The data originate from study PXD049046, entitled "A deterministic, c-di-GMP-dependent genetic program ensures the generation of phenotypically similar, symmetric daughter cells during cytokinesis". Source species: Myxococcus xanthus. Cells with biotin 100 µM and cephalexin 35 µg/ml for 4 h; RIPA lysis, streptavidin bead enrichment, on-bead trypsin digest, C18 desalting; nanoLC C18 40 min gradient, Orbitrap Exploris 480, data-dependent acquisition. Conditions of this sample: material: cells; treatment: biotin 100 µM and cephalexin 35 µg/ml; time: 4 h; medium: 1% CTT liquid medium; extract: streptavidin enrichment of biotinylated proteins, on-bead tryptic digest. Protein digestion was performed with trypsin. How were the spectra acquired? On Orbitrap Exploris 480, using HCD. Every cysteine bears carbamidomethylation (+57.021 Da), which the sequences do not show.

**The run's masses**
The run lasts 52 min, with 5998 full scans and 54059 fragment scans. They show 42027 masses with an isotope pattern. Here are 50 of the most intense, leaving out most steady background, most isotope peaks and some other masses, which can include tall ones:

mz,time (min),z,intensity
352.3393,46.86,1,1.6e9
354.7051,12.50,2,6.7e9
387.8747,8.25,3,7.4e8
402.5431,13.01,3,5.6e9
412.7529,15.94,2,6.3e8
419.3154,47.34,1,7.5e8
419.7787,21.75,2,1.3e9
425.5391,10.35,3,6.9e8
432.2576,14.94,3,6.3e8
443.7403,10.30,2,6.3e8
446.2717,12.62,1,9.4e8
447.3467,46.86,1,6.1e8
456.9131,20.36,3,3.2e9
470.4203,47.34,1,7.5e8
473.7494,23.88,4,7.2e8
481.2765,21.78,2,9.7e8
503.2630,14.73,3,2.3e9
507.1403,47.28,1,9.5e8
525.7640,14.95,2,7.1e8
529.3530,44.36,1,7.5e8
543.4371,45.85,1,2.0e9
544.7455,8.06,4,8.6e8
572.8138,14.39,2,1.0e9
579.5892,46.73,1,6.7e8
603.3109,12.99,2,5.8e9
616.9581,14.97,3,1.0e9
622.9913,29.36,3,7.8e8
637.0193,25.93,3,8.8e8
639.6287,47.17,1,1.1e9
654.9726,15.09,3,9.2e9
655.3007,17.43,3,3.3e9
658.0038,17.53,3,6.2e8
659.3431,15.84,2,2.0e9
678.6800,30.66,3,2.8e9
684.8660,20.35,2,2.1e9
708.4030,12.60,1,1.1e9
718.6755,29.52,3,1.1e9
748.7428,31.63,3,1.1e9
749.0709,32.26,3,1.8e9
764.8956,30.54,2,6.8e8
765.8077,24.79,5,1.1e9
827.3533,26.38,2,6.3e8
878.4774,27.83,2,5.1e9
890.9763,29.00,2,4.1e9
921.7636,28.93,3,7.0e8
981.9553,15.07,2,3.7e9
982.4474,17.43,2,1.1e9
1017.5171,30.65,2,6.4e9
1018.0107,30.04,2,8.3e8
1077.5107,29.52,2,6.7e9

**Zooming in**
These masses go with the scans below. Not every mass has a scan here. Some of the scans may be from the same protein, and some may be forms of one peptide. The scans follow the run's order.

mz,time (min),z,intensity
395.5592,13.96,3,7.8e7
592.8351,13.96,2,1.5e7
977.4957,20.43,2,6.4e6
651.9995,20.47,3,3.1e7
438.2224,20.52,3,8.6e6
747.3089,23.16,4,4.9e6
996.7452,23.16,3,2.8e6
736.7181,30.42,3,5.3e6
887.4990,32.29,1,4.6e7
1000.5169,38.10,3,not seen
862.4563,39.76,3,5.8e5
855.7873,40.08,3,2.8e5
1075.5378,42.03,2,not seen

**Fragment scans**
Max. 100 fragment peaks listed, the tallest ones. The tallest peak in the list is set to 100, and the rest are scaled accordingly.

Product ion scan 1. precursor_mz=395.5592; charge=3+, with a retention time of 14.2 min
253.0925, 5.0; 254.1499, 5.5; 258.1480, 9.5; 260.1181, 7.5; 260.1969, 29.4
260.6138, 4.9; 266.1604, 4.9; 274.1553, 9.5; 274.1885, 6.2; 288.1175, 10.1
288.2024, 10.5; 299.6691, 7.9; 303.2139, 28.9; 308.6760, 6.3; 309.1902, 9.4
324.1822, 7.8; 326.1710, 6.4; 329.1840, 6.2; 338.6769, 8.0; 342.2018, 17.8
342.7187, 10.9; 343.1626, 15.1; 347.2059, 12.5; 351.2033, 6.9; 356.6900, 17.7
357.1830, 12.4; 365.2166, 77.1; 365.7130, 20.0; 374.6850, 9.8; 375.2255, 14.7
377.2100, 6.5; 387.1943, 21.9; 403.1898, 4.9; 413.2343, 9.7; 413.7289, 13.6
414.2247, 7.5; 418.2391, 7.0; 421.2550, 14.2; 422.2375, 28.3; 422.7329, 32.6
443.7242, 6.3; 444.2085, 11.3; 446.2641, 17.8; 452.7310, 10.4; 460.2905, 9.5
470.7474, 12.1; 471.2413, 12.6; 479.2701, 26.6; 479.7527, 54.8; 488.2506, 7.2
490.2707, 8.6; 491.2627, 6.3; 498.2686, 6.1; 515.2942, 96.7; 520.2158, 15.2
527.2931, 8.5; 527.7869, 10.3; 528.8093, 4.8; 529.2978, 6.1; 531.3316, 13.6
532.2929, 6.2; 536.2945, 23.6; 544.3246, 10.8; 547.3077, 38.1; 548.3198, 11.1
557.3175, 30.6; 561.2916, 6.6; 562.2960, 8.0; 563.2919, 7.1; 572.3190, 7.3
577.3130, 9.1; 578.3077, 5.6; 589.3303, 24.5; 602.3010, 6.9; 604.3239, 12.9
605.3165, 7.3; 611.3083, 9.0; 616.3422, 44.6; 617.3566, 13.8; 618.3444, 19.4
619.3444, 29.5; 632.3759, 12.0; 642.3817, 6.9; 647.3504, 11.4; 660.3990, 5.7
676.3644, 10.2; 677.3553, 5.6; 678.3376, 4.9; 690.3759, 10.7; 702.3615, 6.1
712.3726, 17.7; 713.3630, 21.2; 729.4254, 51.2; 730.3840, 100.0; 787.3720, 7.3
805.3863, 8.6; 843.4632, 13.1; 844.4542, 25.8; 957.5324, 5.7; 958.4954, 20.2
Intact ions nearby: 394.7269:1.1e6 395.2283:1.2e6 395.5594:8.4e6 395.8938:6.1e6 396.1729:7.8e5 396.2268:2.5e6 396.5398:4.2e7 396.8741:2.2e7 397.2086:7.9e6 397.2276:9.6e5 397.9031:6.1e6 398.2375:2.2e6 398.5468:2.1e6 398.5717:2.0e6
ID: IIDINTPDRK
Probability: 99%
Fragment assignments: 303.2139: y2 | 418.2391: y3 | 515.2942: y4 | 258.1480: y4 2+ | 616.3422: y5 | 308.6760: y5 2+ | 730.3840: y6 | 843.4632: y7 | 422.2375: y7 2+ | 958.4954: y8 | 479.7527: y8 2+ | 536.2945: y9 2+ | 342.2018: b3 | 498.2686: y4-NH3 | 299.6691: y5-H2O 2+ | 712.3726: y6-H2O | 713.3630: y6-NH3 | 356.6900: y6-H2O 2+ | 357.1830: y6-NH3 2+ | 413.2343: y7-H2O 2+ | 413.7289: y7-NH3 2+ | 470.7474: y8-H2O 2+ | 471.2413: y8-NH3 2+ | 527.2931: y9-H2O 2+ | 329.1840: INT internal | 343.1626: DIN internal | 444.2085: DINT internal
Probably co-isolated: AGVIDPTKVER (3+), giving 632.3759: y5 | 729.4254: y6 | 844.4542: y7 | 957.5324: y8

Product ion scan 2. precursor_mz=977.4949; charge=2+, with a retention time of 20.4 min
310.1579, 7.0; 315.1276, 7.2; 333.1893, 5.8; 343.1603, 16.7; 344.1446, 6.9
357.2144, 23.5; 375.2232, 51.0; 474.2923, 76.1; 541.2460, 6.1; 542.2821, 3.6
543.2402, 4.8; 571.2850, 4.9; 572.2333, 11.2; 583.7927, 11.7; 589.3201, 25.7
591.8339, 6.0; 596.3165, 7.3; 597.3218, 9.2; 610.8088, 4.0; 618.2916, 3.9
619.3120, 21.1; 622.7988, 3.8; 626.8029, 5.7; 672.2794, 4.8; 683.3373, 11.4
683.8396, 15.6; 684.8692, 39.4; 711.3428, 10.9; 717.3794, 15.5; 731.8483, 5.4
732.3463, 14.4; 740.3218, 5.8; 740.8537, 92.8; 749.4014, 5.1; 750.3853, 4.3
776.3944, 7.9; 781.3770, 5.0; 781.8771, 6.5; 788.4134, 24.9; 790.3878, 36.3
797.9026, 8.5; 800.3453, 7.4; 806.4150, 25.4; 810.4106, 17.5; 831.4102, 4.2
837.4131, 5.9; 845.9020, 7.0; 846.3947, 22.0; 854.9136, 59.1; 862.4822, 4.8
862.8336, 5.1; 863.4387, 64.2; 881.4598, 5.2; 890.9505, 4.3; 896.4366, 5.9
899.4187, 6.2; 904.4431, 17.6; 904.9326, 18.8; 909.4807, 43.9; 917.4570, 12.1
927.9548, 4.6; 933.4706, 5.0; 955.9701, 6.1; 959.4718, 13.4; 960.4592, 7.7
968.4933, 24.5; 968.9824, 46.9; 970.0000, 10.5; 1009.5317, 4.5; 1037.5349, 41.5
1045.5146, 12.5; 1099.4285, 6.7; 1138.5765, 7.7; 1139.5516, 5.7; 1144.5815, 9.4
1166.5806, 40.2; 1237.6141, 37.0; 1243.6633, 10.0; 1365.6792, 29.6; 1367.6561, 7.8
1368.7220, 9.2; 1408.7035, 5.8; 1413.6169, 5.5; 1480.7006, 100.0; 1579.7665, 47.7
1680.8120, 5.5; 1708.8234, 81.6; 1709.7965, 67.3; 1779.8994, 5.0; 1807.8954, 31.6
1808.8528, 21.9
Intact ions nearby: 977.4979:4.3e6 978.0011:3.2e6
ID: VENPRDVVQEAQDVEVK
Probability: 99%
Fragment assignments: 375.2232: y3 | 474.2923: y4 | 589.3201: y5 | 717.3794: y6 | 788.4134: y7 | 917.4570: y8 | 1045.5146: y9 | 1144.5815: y10 | 1243.6633: y11 | 806.4150: y14 2+ | 863.4387: y15 2+ | 927.9548: y16 2+ | 343.1603: b3 | 596.3165: b5 | 711.3428: b6 | 810.4106: b7 | 909.4807: b8 | 1037.5349: b9 | 1166.5806: b10 | 583.7927: b10 2+ | 1237.6141: b11 | 619.3120: b11 2+ | 1365.6792: b12 | 683.3373: b12 2+ | 1480.7006: b13 | 740.8537: b13 2+ | 1579.7665: b14 | 790.3878: b14 2+ | 1708.8234: b15 | 854.9136: b15 2+ | 1807.8954: b16 | 904.4431: b16 2+ | 357.2144: y3-H2O | 797.9026: y14-NH3 2+ | 731.8483: b13-H2O 2+ | 732.3463: b13-NH3 2+ | 781.3770: b14-H2O 2+ | 781.8771: b14-NH3 2+ | 845.9020: b15-H2O 2+ | 846.3947: b15-NH3 2+ | 1138.5765: a10 | 1680.8120: a15 | 968.4933: p-H2O 2+ | 968.9824: p-NH3 2+ | 315.1276: AQD internal | 344.1446: DVE internal | 683.8396: b12 2+ M+1

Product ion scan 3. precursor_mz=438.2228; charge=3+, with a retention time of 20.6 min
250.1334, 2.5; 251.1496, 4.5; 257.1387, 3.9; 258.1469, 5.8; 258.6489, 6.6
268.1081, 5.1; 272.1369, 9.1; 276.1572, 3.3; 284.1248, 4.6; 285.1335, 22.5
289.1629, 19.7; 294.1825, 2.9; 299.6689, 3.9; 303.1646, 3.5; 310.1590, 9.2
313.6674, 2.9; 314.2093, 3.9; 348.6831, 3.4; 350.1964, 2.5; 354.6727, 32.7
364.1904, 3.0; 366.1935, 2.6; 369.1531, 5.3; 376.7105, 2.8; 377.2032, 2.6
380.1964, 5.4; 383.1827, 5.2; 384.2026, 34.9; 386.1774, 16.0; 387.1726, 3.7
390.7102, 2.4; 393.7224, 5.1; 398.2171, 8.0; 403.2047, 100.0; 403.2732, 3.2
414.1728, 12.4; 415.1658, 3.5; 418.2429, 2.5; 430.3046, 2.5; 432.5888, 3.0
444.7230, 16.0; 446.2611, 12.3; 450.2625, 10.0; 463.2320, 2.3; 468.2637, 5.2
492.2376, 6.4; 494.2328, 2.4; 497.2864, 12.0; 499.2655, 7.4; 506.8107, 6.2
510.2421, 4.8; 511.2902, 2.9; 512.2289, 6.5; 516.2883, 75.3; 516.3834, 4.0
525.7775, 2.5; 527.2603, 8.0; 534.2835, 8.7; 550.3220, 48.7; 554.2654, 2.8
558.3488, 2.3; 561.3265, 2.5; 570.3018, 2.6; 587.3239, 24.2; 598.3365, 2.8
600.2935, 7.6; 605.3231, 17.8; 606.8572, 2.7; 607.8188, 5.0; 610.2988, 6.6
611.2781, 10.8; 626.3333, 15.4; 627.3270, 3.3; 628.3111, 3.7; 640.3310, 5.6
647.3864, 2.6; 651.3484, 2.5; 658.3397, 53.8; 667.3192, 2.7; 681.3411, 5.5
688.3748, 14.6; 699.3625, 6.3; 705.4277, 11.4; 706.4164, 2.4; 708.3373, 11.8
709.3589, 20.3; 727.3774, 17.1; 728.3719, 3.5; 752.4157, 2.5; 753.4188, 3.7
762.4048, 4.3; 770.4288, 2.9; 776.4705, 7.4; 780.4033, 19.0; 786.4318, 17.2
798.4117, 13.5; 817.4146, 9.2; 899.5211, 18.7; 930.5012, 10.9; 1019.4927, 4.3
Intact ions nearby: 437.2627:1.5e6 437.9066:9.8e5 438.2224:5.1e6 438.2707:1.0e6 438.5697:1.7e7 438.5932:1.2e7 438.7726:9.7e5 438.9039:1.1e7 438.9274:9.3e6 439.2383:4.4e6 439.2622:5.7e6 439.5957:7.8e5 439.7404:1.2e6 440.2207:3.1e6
ID: IK[Biotin]HPGEMFK
Probability: 40%
Fragment assignments: 294.1825: y2 | 554.2654: y4 | 611.2781: y5 | 708.3373: y6 | 354.6727: y6 2+ | 600.2935: y8 2+ | 468.2637: b2 | 605.3231: b3 | 303.1646: b3 2+ | 380.1964: b5 2+ | 444.7230: b6 2+ | 1019.4927: b7 | 510.2421: b7 2+

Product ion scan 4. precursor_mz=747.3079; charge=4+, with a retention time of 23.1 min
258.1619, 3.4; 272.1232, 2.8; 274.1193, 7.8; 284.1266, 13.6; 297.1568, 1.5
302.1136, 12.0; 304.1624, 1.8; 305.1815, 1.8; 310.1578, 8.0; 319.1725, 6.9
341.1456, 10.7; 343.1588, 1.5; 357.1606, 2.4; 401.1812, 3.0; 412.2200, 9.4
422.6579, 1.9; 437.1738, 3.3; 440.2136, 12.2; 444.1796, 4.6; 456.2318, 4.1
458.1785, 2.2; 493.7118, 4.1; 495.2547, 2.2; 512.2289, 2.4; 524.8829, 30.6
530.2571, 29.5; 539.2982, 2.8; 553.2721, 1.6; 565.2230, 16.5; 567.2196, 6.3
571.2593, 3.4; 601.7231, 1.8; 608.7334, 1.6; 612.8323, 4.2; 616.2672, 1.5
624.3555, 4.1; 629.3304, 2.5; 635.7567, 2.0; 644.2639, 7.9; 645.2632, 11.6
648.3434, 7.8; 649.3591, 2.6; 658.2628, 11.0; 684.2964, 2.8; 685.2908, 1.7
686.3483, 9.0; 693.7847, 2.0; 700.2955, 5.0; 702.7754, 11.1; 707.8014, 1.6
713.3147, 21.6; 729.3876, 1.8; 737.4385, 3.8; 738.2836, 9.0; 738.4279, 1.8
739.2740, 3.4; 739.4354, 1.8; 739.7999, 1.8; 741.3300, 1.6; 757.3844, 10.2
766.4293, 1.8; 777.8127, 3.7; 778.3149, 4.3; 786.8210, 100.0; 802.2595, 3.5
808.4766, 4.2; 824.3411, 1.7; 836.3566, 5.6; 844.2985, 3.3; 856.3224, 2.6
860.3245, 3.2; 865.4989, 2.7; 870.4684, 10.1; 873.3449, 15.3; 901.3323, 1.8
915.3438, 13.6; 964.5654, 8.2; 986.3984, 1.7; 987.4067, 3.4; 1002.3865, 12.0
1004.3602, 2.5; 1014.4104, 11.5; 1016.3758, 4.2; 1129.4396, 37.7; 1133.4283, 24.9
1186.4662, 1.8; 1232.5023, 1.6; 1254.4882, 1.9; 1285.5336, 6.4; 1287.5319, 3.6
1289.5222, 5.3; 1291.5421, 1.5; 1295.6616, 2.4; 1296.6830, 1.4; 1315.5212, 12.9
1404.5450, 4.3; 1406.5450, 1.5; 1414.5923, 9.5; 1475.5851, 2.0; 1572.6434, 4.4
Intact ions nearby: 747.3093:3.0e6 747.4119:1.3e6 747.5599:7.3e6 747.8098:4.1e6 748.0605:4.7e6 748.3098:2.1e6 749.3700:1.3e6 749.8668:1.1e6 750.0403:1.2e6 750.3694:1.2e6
ID: ICTHGDCAVDWVPADGVMECPCHGSR
Probability: 99%
Fragment assignments: 319.1725: y3 | 456.2318: y4 | 616.2672: y5 | 713.3147: y6 | 357.1606: y6 2+ | 873.3449: y7 | 437.1738: y7 2+ | 1002.3865: y8 | 1133.4283: y9 | 567.2196: y9 2+ | 1232.5023: y10 | 1289.5222: y11 | 645.2632: y11 2+ | 1404.5450: y12 | 702.7754: y12 2+ | 1475.5851: y13 | 1572.6434: y14 | 786.8210: y14 2+ | 524.8829: y14 3+ | 836.3566: y15 2+ | 274.1193: b2 | 512.2289: b4 | 422.6579: b7 2+ | 915.3438: b8 | 458.1785: b8 2+ | 1014.4104: b9 | 1129.4396: b10 | 565.2230: b10 2+ | 1315.5212: b11 | 658.2628: b11 2+ | 1414.5923: b12 | 707.8014: b12 2+ | 1406.5450: b25 2+ | 856.3224: y7-NH3 | 777.8127: y14-H2O 2+ | 778.3149: y14-NH3 2+ | 1287.5319: a11 | 272.1232: DGV internal | 284.1266: PAD internal | 302.1136: DW internal | 341.1456: PADG internal | 343.1588: ADGV internal | 401.1812: VDW internal | 440.2136: PADGV internal

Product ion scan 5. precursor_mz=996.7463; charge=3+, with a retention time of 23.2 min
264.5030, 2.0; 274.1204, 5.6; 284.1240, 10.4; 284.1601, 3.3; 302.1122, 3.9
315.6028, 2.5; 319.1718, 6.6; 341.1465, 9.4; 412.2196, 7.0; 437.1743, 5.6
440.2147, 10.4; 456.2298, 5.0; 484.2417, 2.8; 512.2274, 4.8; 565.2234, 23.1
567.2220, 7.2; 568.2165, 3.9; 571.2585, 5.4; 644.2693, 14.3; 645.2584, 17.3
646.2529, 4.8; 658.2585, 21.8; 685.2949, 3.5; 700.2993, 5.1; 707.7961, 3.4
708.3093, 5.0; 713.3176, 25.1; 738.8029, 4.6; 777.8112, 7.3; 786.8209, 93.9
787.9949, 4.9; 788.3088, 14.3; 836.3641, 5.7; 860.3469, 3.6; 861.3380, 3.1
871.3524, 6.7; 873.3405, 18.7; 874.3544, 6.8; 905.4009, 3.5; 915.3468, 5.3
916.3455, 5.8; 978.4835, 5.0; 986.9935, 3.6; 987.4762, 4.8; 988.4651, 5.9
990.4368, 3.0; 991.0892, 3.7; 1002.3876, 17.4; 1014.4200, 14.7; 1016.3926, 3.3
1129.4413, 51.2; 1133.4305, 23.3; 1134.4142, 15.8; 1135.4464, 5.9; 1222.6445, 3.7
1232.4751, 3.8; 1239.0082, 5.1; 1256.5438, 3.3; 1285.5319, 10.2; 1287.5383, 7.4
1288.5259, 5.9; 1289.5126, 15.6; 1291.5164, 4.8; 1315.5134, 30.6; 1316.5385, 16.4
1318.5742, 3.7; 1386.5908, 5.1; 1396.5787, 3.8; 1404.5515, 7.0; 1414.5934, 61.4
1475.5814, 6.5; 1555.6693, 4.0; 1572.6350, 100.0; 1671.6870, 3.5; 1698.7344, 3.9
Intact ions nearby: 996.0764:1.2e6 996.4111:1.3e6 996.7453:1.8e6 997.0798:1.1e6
ID: ICTHGDCAVDWVPADGVMECPCHGSR isolated at M+2
Probability: 99%
Fragment assignments: 319.1718: y3 | 456.2298: y4 | 713.3176: y6 | 873.3405: y7 | 437.1743: y7 2+ | 1002.3876: y8 | 1133.4305: y9 | 567.2220: y9 2+ | 1232.4751: y10 | 1289.5126: y11 | 645.2584: y11 2+ | 1404.5515: y12 | 1475.5814: y13 | 1572.6350: y14 | 786.8209: y14 2+ | 1671.6870: y15 | 836.3641: y15 2+ | 871.3524: y23 3+ | 274.1204: b2 | 512.2274: b4 | 915.3468: b8 | 1014.4200: b9 | 1129.4413: b10 | 565.2234: b10 2+ | 1315.5134: b11 | 658.2585: b11 2+ | 1414.5934: b12 | 707.7961: b12 2+ | 777.8112: y14-H2O 2+ | 1396.5787: b12-H2O | 1386.5908: a12 | 284.1240: PAD internal | 302.1122: DW internal | 341.1465: PADG internal | 440.2147: PADGV internal | 916.3455: b8 M+1

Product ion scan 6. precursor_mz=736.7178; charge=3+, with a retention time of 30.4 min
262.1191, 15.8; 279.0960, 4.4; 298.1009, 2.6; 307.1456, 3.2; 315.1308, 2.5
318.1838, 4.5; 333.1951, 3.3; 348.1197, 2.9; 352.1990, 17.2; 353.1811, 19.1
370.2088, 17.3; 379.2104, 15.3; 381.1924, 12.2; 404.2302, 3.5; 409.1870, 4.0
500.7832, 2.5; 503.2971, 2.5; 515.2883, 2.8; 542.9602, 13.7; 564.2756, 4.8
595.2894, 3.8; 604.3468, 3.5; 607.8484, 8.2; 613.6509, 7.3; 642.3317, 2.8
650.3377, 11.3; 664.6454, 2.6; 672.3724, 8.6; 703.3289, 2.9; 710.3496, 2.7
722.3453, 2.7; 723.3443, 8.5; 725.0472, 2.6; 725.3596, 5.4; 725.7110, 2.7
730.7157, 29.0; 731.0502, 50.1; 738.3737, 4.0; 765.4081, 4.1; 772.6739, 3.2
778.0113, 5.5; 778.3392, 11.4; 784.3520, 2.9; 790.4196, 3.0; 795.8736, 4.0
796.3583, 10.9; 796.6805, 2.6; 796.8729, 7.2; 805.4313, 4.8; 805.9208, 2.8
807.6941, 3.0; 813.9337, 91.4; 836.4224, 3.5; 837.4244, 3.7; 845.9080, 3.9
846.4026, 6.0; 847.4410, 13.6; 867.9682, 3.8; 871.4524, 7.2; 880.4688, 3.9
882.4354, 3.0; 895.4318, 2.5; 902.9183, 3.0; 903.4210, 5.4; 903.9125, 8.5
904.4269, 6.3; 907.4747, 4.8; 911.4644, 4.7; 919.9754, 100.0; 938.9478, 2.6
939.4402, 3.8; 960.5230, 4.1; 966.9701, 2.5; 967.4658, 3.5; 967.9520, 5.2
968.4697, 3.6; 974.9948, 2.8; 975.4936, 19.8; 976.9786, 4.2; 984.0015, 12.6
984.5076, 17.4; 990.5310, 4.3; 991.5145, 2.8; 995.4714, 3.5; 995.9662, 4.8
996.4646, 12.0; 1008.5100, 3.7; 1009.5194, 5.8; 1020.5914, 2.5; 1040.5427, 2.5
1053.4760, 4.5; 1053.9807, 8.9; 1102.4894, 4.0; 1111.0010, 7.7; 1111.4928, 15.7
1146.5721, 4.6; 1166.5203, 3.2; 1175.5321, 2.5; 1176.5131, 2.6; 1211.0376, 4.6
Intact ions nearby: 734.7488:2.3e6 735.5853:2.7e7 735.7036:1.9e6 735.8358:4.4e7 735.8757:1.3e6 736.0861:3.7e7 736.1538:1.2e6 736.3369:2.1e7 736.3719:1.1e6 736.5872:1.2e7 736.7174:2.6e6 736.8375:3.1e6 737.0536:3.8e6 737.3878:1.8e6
ID: QLQPDPWETLSERLPVGSR
Probability: 99%
Fragment assignments: 515.2883: y5 | 500.7832: y9 2+ | 607.8484: y11 2+ | 672.3724: y12 2+ | 765.4081: y13 2+ | 813.9337: y14 2+ | 871.4524: y15 2+ | 919.9754: y16 2+ | 613.6509: y16 3+ | 984.0015: y17 2+ | 1040.5427: y18 2+ | 370.2088: b3 | 847.4410: b14 2+ | 805.4313: y14-NH3 2+ | 911.4644: y16-NH3 2+ | 974.9948: y17-H2O 2+ | 975.4936: y17-NH3 2+ | 352.1990: b3-H2O | 353.1811: b3-NH3 | 564.2756: b5-H2O | 1008.5100: b18-H2O 2+ | 730.7157: p-H2O 3+ | 731.0502: p-NH3 3+ | 984.5076: y17 2+ M+1
Probably co-isolated: GFGFIAQDDGGADVFCHHTAIQTDGFR (4+), giving 262.1191: b3 | 379.2104: y3 | 409.1870: b4 | 723.3443: y6 | 836.4224: y7

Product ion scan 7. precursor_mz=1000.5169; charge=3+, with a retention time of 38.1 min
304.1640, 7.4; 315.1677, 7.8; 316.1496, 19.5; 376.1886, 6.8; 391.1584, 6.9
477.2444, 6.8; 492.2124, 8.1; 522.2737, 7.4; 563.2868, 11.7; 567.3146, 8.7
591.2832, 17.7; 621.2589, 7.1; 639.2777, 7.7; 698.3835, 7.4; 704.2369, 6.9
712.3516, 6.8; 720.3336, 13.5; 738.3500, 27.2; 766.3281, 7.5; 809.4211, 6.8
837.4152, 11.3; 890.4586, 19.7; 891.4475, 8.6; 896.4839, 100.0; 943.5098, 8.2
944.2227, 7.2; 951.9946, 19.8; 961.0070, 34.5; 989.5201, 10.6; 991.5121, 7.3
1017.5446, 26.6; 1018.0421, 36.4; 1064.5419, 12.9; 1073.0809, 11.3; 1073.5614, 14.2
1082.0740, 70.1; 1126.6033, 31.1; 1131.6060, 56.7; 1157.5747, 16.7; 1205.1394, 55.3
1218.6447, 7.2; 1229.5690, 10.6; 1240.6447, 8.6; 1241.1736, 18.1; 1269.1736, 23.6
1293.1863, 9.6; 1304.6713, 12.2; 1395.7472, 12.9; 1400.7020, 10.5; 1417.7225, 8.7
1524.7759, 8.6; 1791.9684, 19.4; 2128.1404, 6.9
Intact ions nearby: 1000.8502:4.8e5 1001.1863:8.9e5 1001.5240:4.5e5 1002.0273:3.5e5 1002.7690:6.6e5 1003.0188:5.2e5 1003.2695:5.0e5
ID: VTDFGAFVEIEPGIEGLVHVSELKEER
Probability: 99%
Fragment assignments: 304.1640: y2 | 890.4586: y7 | 989.5201: y8 | 1126.6033: y9 | 1395.7472: y12 | 698.3835: y12 2+ | 1524.7759: y13 | 1791.9684: y16 | 896.4839: y16 2+ | 961.0070: y17 2+ | 1017.5446: y18 2+ | 1082.0740: y19 2+ | 1131.6060: y20 2+ | 1205.1394: y21 2+ | 1240.6447: y22 2+ | 1269.1736: y23 2+ | 316.1496: b3 | 591.2832: b6 | 738.3500: b7 | 837.4152: b8 | 951.9946: y17-H2O 2+ | 1073.0809: y19-H2O 2+ | 1073.5614: y19-NH3 2+ | 720.3336: b7-H2O | 563.2868: a6 | 809.4211: a8 | 376.1886: FVE internal | 567.3146: PGIEGL internal | 1018.0421: y18 2+ M+1

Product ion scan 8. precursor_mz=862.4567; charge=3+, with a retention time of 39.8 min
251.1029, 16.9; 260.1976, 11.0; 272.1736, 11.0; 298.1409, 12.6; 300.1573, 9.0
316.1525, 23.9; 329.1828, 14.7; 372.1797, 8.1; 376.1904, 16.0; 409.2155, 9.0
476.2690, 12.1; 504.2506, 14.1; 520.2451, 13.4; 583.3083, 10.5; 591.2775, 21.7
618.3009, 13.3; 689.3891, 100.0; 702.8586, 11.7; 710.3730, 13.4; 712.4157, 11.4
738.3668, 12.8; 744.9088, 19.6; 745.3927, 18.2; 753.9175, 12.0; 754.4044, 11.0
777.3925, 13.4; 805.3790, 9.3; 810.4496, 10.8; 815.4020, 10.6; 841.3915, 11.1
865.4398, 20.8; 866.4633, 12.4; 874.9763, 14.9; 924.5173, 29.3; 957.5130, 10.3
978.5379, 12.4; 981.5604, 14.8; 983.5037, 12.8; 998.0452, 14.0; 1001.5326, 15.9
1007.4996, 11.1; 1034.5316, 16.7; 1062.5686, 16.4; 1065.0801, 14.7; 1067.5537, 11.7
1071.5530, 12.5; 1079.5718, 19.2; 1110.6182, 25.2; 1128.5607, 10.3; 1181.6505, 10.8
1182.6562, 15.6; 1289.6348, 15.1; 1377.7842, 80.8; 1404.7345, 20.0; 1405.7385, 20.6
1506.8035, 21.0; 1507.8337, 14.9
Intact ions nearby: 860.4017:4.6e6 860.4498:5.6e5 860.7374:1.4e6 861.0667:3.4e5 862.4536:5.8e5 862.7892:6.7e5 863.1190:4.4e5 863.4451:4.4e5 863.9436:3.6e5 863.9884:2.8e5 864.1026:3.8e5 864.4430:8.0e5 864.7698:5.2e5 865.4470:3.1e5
Compared with scan 7, the neutral mass is about 414.18 Da lighter. Recurring here: that scan's b3 and b6. Shifted by that mass, divided by the ion's charge: that scan's y7 to 476.2690 (y4 here), y12 to 981.5604 (y9 here), y13 to 1110.6182 (y10 here), y16 to 1377.7842 (y13 here), y16 2+ to 689.3891 (y13 2+ here).
ID: VTDFGAFVEIEPGIEGLVHVSELK
Probability: 99%
Fragment assignments: 260.1976: y2 | 476.2690: y4 | 981.5604: y9 | 1110.6182: y10 | 1377.7842: y13 | 689.3891: y13 2+ | 1506.8035: y14 | 753.9175: y14 2+ | 810.4496: y15 2+ | 874.9763: y16 2+ | 924.5173: y17 2+ | 998.0452: y18 2+ | 316.1525: b3 | 520.2451: b5 | 591.2775: b6 | 744.9088: y14-H2O 2+ | 745.3927: y14-NH3 2+ | 866.4633: y16-NH3 2+ | 298.1409: b3-H2O | 300.1573: GIE internal | 372.1797: EIE internal | 376.1904: FVE internal

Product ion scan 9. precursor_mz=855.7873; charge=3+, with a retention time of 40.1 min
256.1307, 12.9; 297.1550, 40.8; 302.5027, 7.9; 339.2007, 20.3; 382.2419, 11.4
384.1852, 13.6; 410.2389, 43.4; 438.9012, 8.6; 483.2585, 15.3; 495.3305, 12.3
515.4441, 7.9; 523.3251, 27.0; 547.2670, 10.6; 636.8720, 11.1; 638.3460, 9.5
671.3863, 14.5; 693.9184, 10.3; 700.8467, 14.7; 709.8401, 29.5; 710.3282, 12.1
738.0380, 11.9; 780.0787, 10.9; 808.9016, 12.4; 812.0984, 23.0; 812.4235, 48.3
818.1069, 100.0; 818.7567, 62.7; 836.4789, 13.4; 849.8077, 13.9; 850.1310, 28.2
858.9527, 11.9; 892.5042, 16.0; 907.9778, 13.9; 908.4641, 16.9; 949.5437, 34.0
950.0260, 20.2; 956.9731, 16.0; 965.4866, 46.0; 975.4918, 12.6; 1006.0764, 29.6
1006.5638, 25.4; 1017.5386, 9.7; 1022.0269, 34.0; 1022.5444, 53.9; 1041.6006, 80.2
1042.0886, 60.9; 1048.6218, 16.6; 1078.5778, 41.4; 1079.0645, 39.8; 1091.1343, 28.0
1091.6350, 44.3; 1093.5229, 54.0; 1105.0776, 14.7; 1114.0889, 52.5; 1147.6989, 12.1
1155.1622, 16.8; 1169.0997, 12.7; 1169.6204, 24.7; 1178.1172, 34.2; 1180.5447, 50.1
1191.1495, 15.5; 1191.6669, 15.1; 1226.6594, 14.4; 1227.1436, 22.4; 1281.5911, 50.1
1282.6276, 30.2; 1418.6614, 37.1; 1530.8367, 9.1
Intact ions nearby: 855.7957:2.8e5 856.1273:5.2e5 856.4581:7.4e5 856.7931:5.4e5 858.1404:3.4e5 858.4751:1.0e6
ID: IPQALLDVVVVHTSPGCYAALWR
Probability: 90%
Fragment assignments: 1093.5229: y9 | 547.2670: y9 2+ | 1180.5447: y10 | 1281.5911: y11 | 1418.6614: y12 | 709.8401: y12 2+ | 808.9016: y14 2+ | 907.9778: y16 2+ | 965.4866: y17 2+ | 1022.0269: y18 2+ | 1078.5778: y19 2+ | 1114.0889: y20 2+ | 1178.1172: y21 2+ | 1226.6594: y22 2+ | 339.2007: b3 | 410.2389: b4 | 523.3251: b5 | 1048.6218: b10 | 1147.6989: b11 | 956.9731: y17-NH3 2+ | 1105.0776: y20-H2O 2+ | 1169.0997: y21-H2O 2+ | 1169.6204: y21-NH3 2+ | 382.2419: a4 | 495.3305: a5 | 850.1310: p-NH3 3+ | 297.1550: PQA internal | 638.3460: PQALLD internal

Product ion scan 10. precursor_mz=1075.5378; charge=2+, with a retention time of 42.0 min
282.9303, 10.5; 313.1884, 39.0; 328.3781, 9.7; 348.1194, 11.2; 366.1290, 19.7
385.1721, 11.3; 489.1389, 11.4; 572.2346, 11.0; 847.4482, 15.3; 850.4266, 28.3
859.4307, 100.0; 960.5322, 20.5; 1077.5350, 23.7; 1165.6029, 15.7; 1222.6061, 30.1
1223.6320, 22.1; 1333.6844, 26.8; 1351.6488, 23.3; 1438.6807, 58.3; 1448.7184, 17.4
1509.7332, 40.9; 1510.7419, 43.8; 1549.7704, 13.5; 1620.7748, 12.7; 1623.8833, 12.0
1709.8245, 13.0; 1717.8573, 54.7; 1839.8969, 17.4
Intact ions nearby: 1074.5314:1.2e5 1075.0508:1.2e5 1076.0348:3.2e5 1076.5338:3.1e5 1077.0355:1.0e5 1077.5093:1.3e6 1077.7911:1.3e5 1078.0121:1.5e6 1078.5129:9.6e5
ID: not identified
Some peaks fit a peptide that may have been co-isolated: NVVESLASEFDAMDIAAAAVK (2+), giving 313.1884: b3 | 1222.6061: y12 | 1351.6488: y13 | 1438.6807: y14 | 1509.7332: y15

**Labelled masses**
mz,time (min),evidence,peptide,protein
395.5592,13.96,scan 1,IIDINTPDRK,Small ribosomal subunit protein bS1 (A0A4Y6CGN8)
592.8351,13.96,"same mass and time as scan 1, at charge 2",IIDINTPDRK,Small ribosomal subunit protein bS1 (A0A4Y6CGN8)
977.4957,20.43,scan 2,VENPRDVVQEAQDVEVK,Small ribosomal subunit protein bS1 (A0A4Y6CGN8)
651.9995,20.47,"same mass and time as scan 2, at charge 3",VENPRDVVQEAQDVEVK,Small ribosomal subunit protein bS1 (A0A4Y6CGN8)
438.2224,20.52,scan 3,IK[Biotin]HPGEMFK (only a guess),"Small ribosomal subunit protein bS1 (A0A4Y6CGN8), if the peptide is right"
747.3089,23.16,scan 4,ICTHGDCAVDWVPADGVMECPCHGSR,Rieske 2Fe-2S domain-containing protein (A0A7Y4MT66)
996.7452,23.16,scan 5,ICTHGDCAVDWVPADGVMECPCHGSR isolated at M+2,Rieske 2Fe-2S domain-containing protein (A0A7Y4MT66)
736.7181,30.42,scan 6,QLQPDPWETLSERLPVGSR,Small ribosomal subunit protein bS1 (A0A4Y6CGN8)
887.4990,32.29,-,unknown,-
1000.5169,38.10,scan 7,VTDFGAFVEIEPGIEGLVHVSELKEER,Small ribosomal subunit protein bS1 (A0A4Y6CGN8)
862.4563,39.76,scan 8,VTDFGAFVEIEPGIEGLVHVSELK,Small ribosomal subunit protein bS1 (A0A4Y6CGN8)
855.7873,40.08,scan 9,IPQALLDVVVVHTSPGCYAALWR,Rieske 2Fe-2S domain-containing protein (A0A7Y4MT66)
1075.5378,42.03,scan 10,unknown,-

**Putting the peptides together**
- Scans 1, 2, 6, 7 and 8: 5 peptides of Small ribosomal subunit protein bS1 (BHS09_18710, A0A4Y6CGN8). These scans cover residues 451-469 and 477-530 of its 570 residues. Scan 3 may belong here too.
- Scans 4, 5 and 9: 2 peptides of Rieske 2Fe-2S domain-containing protein (HNV28_18285, A0A7Y4MT66). These scans cover residues 85-133 of its 167 residues.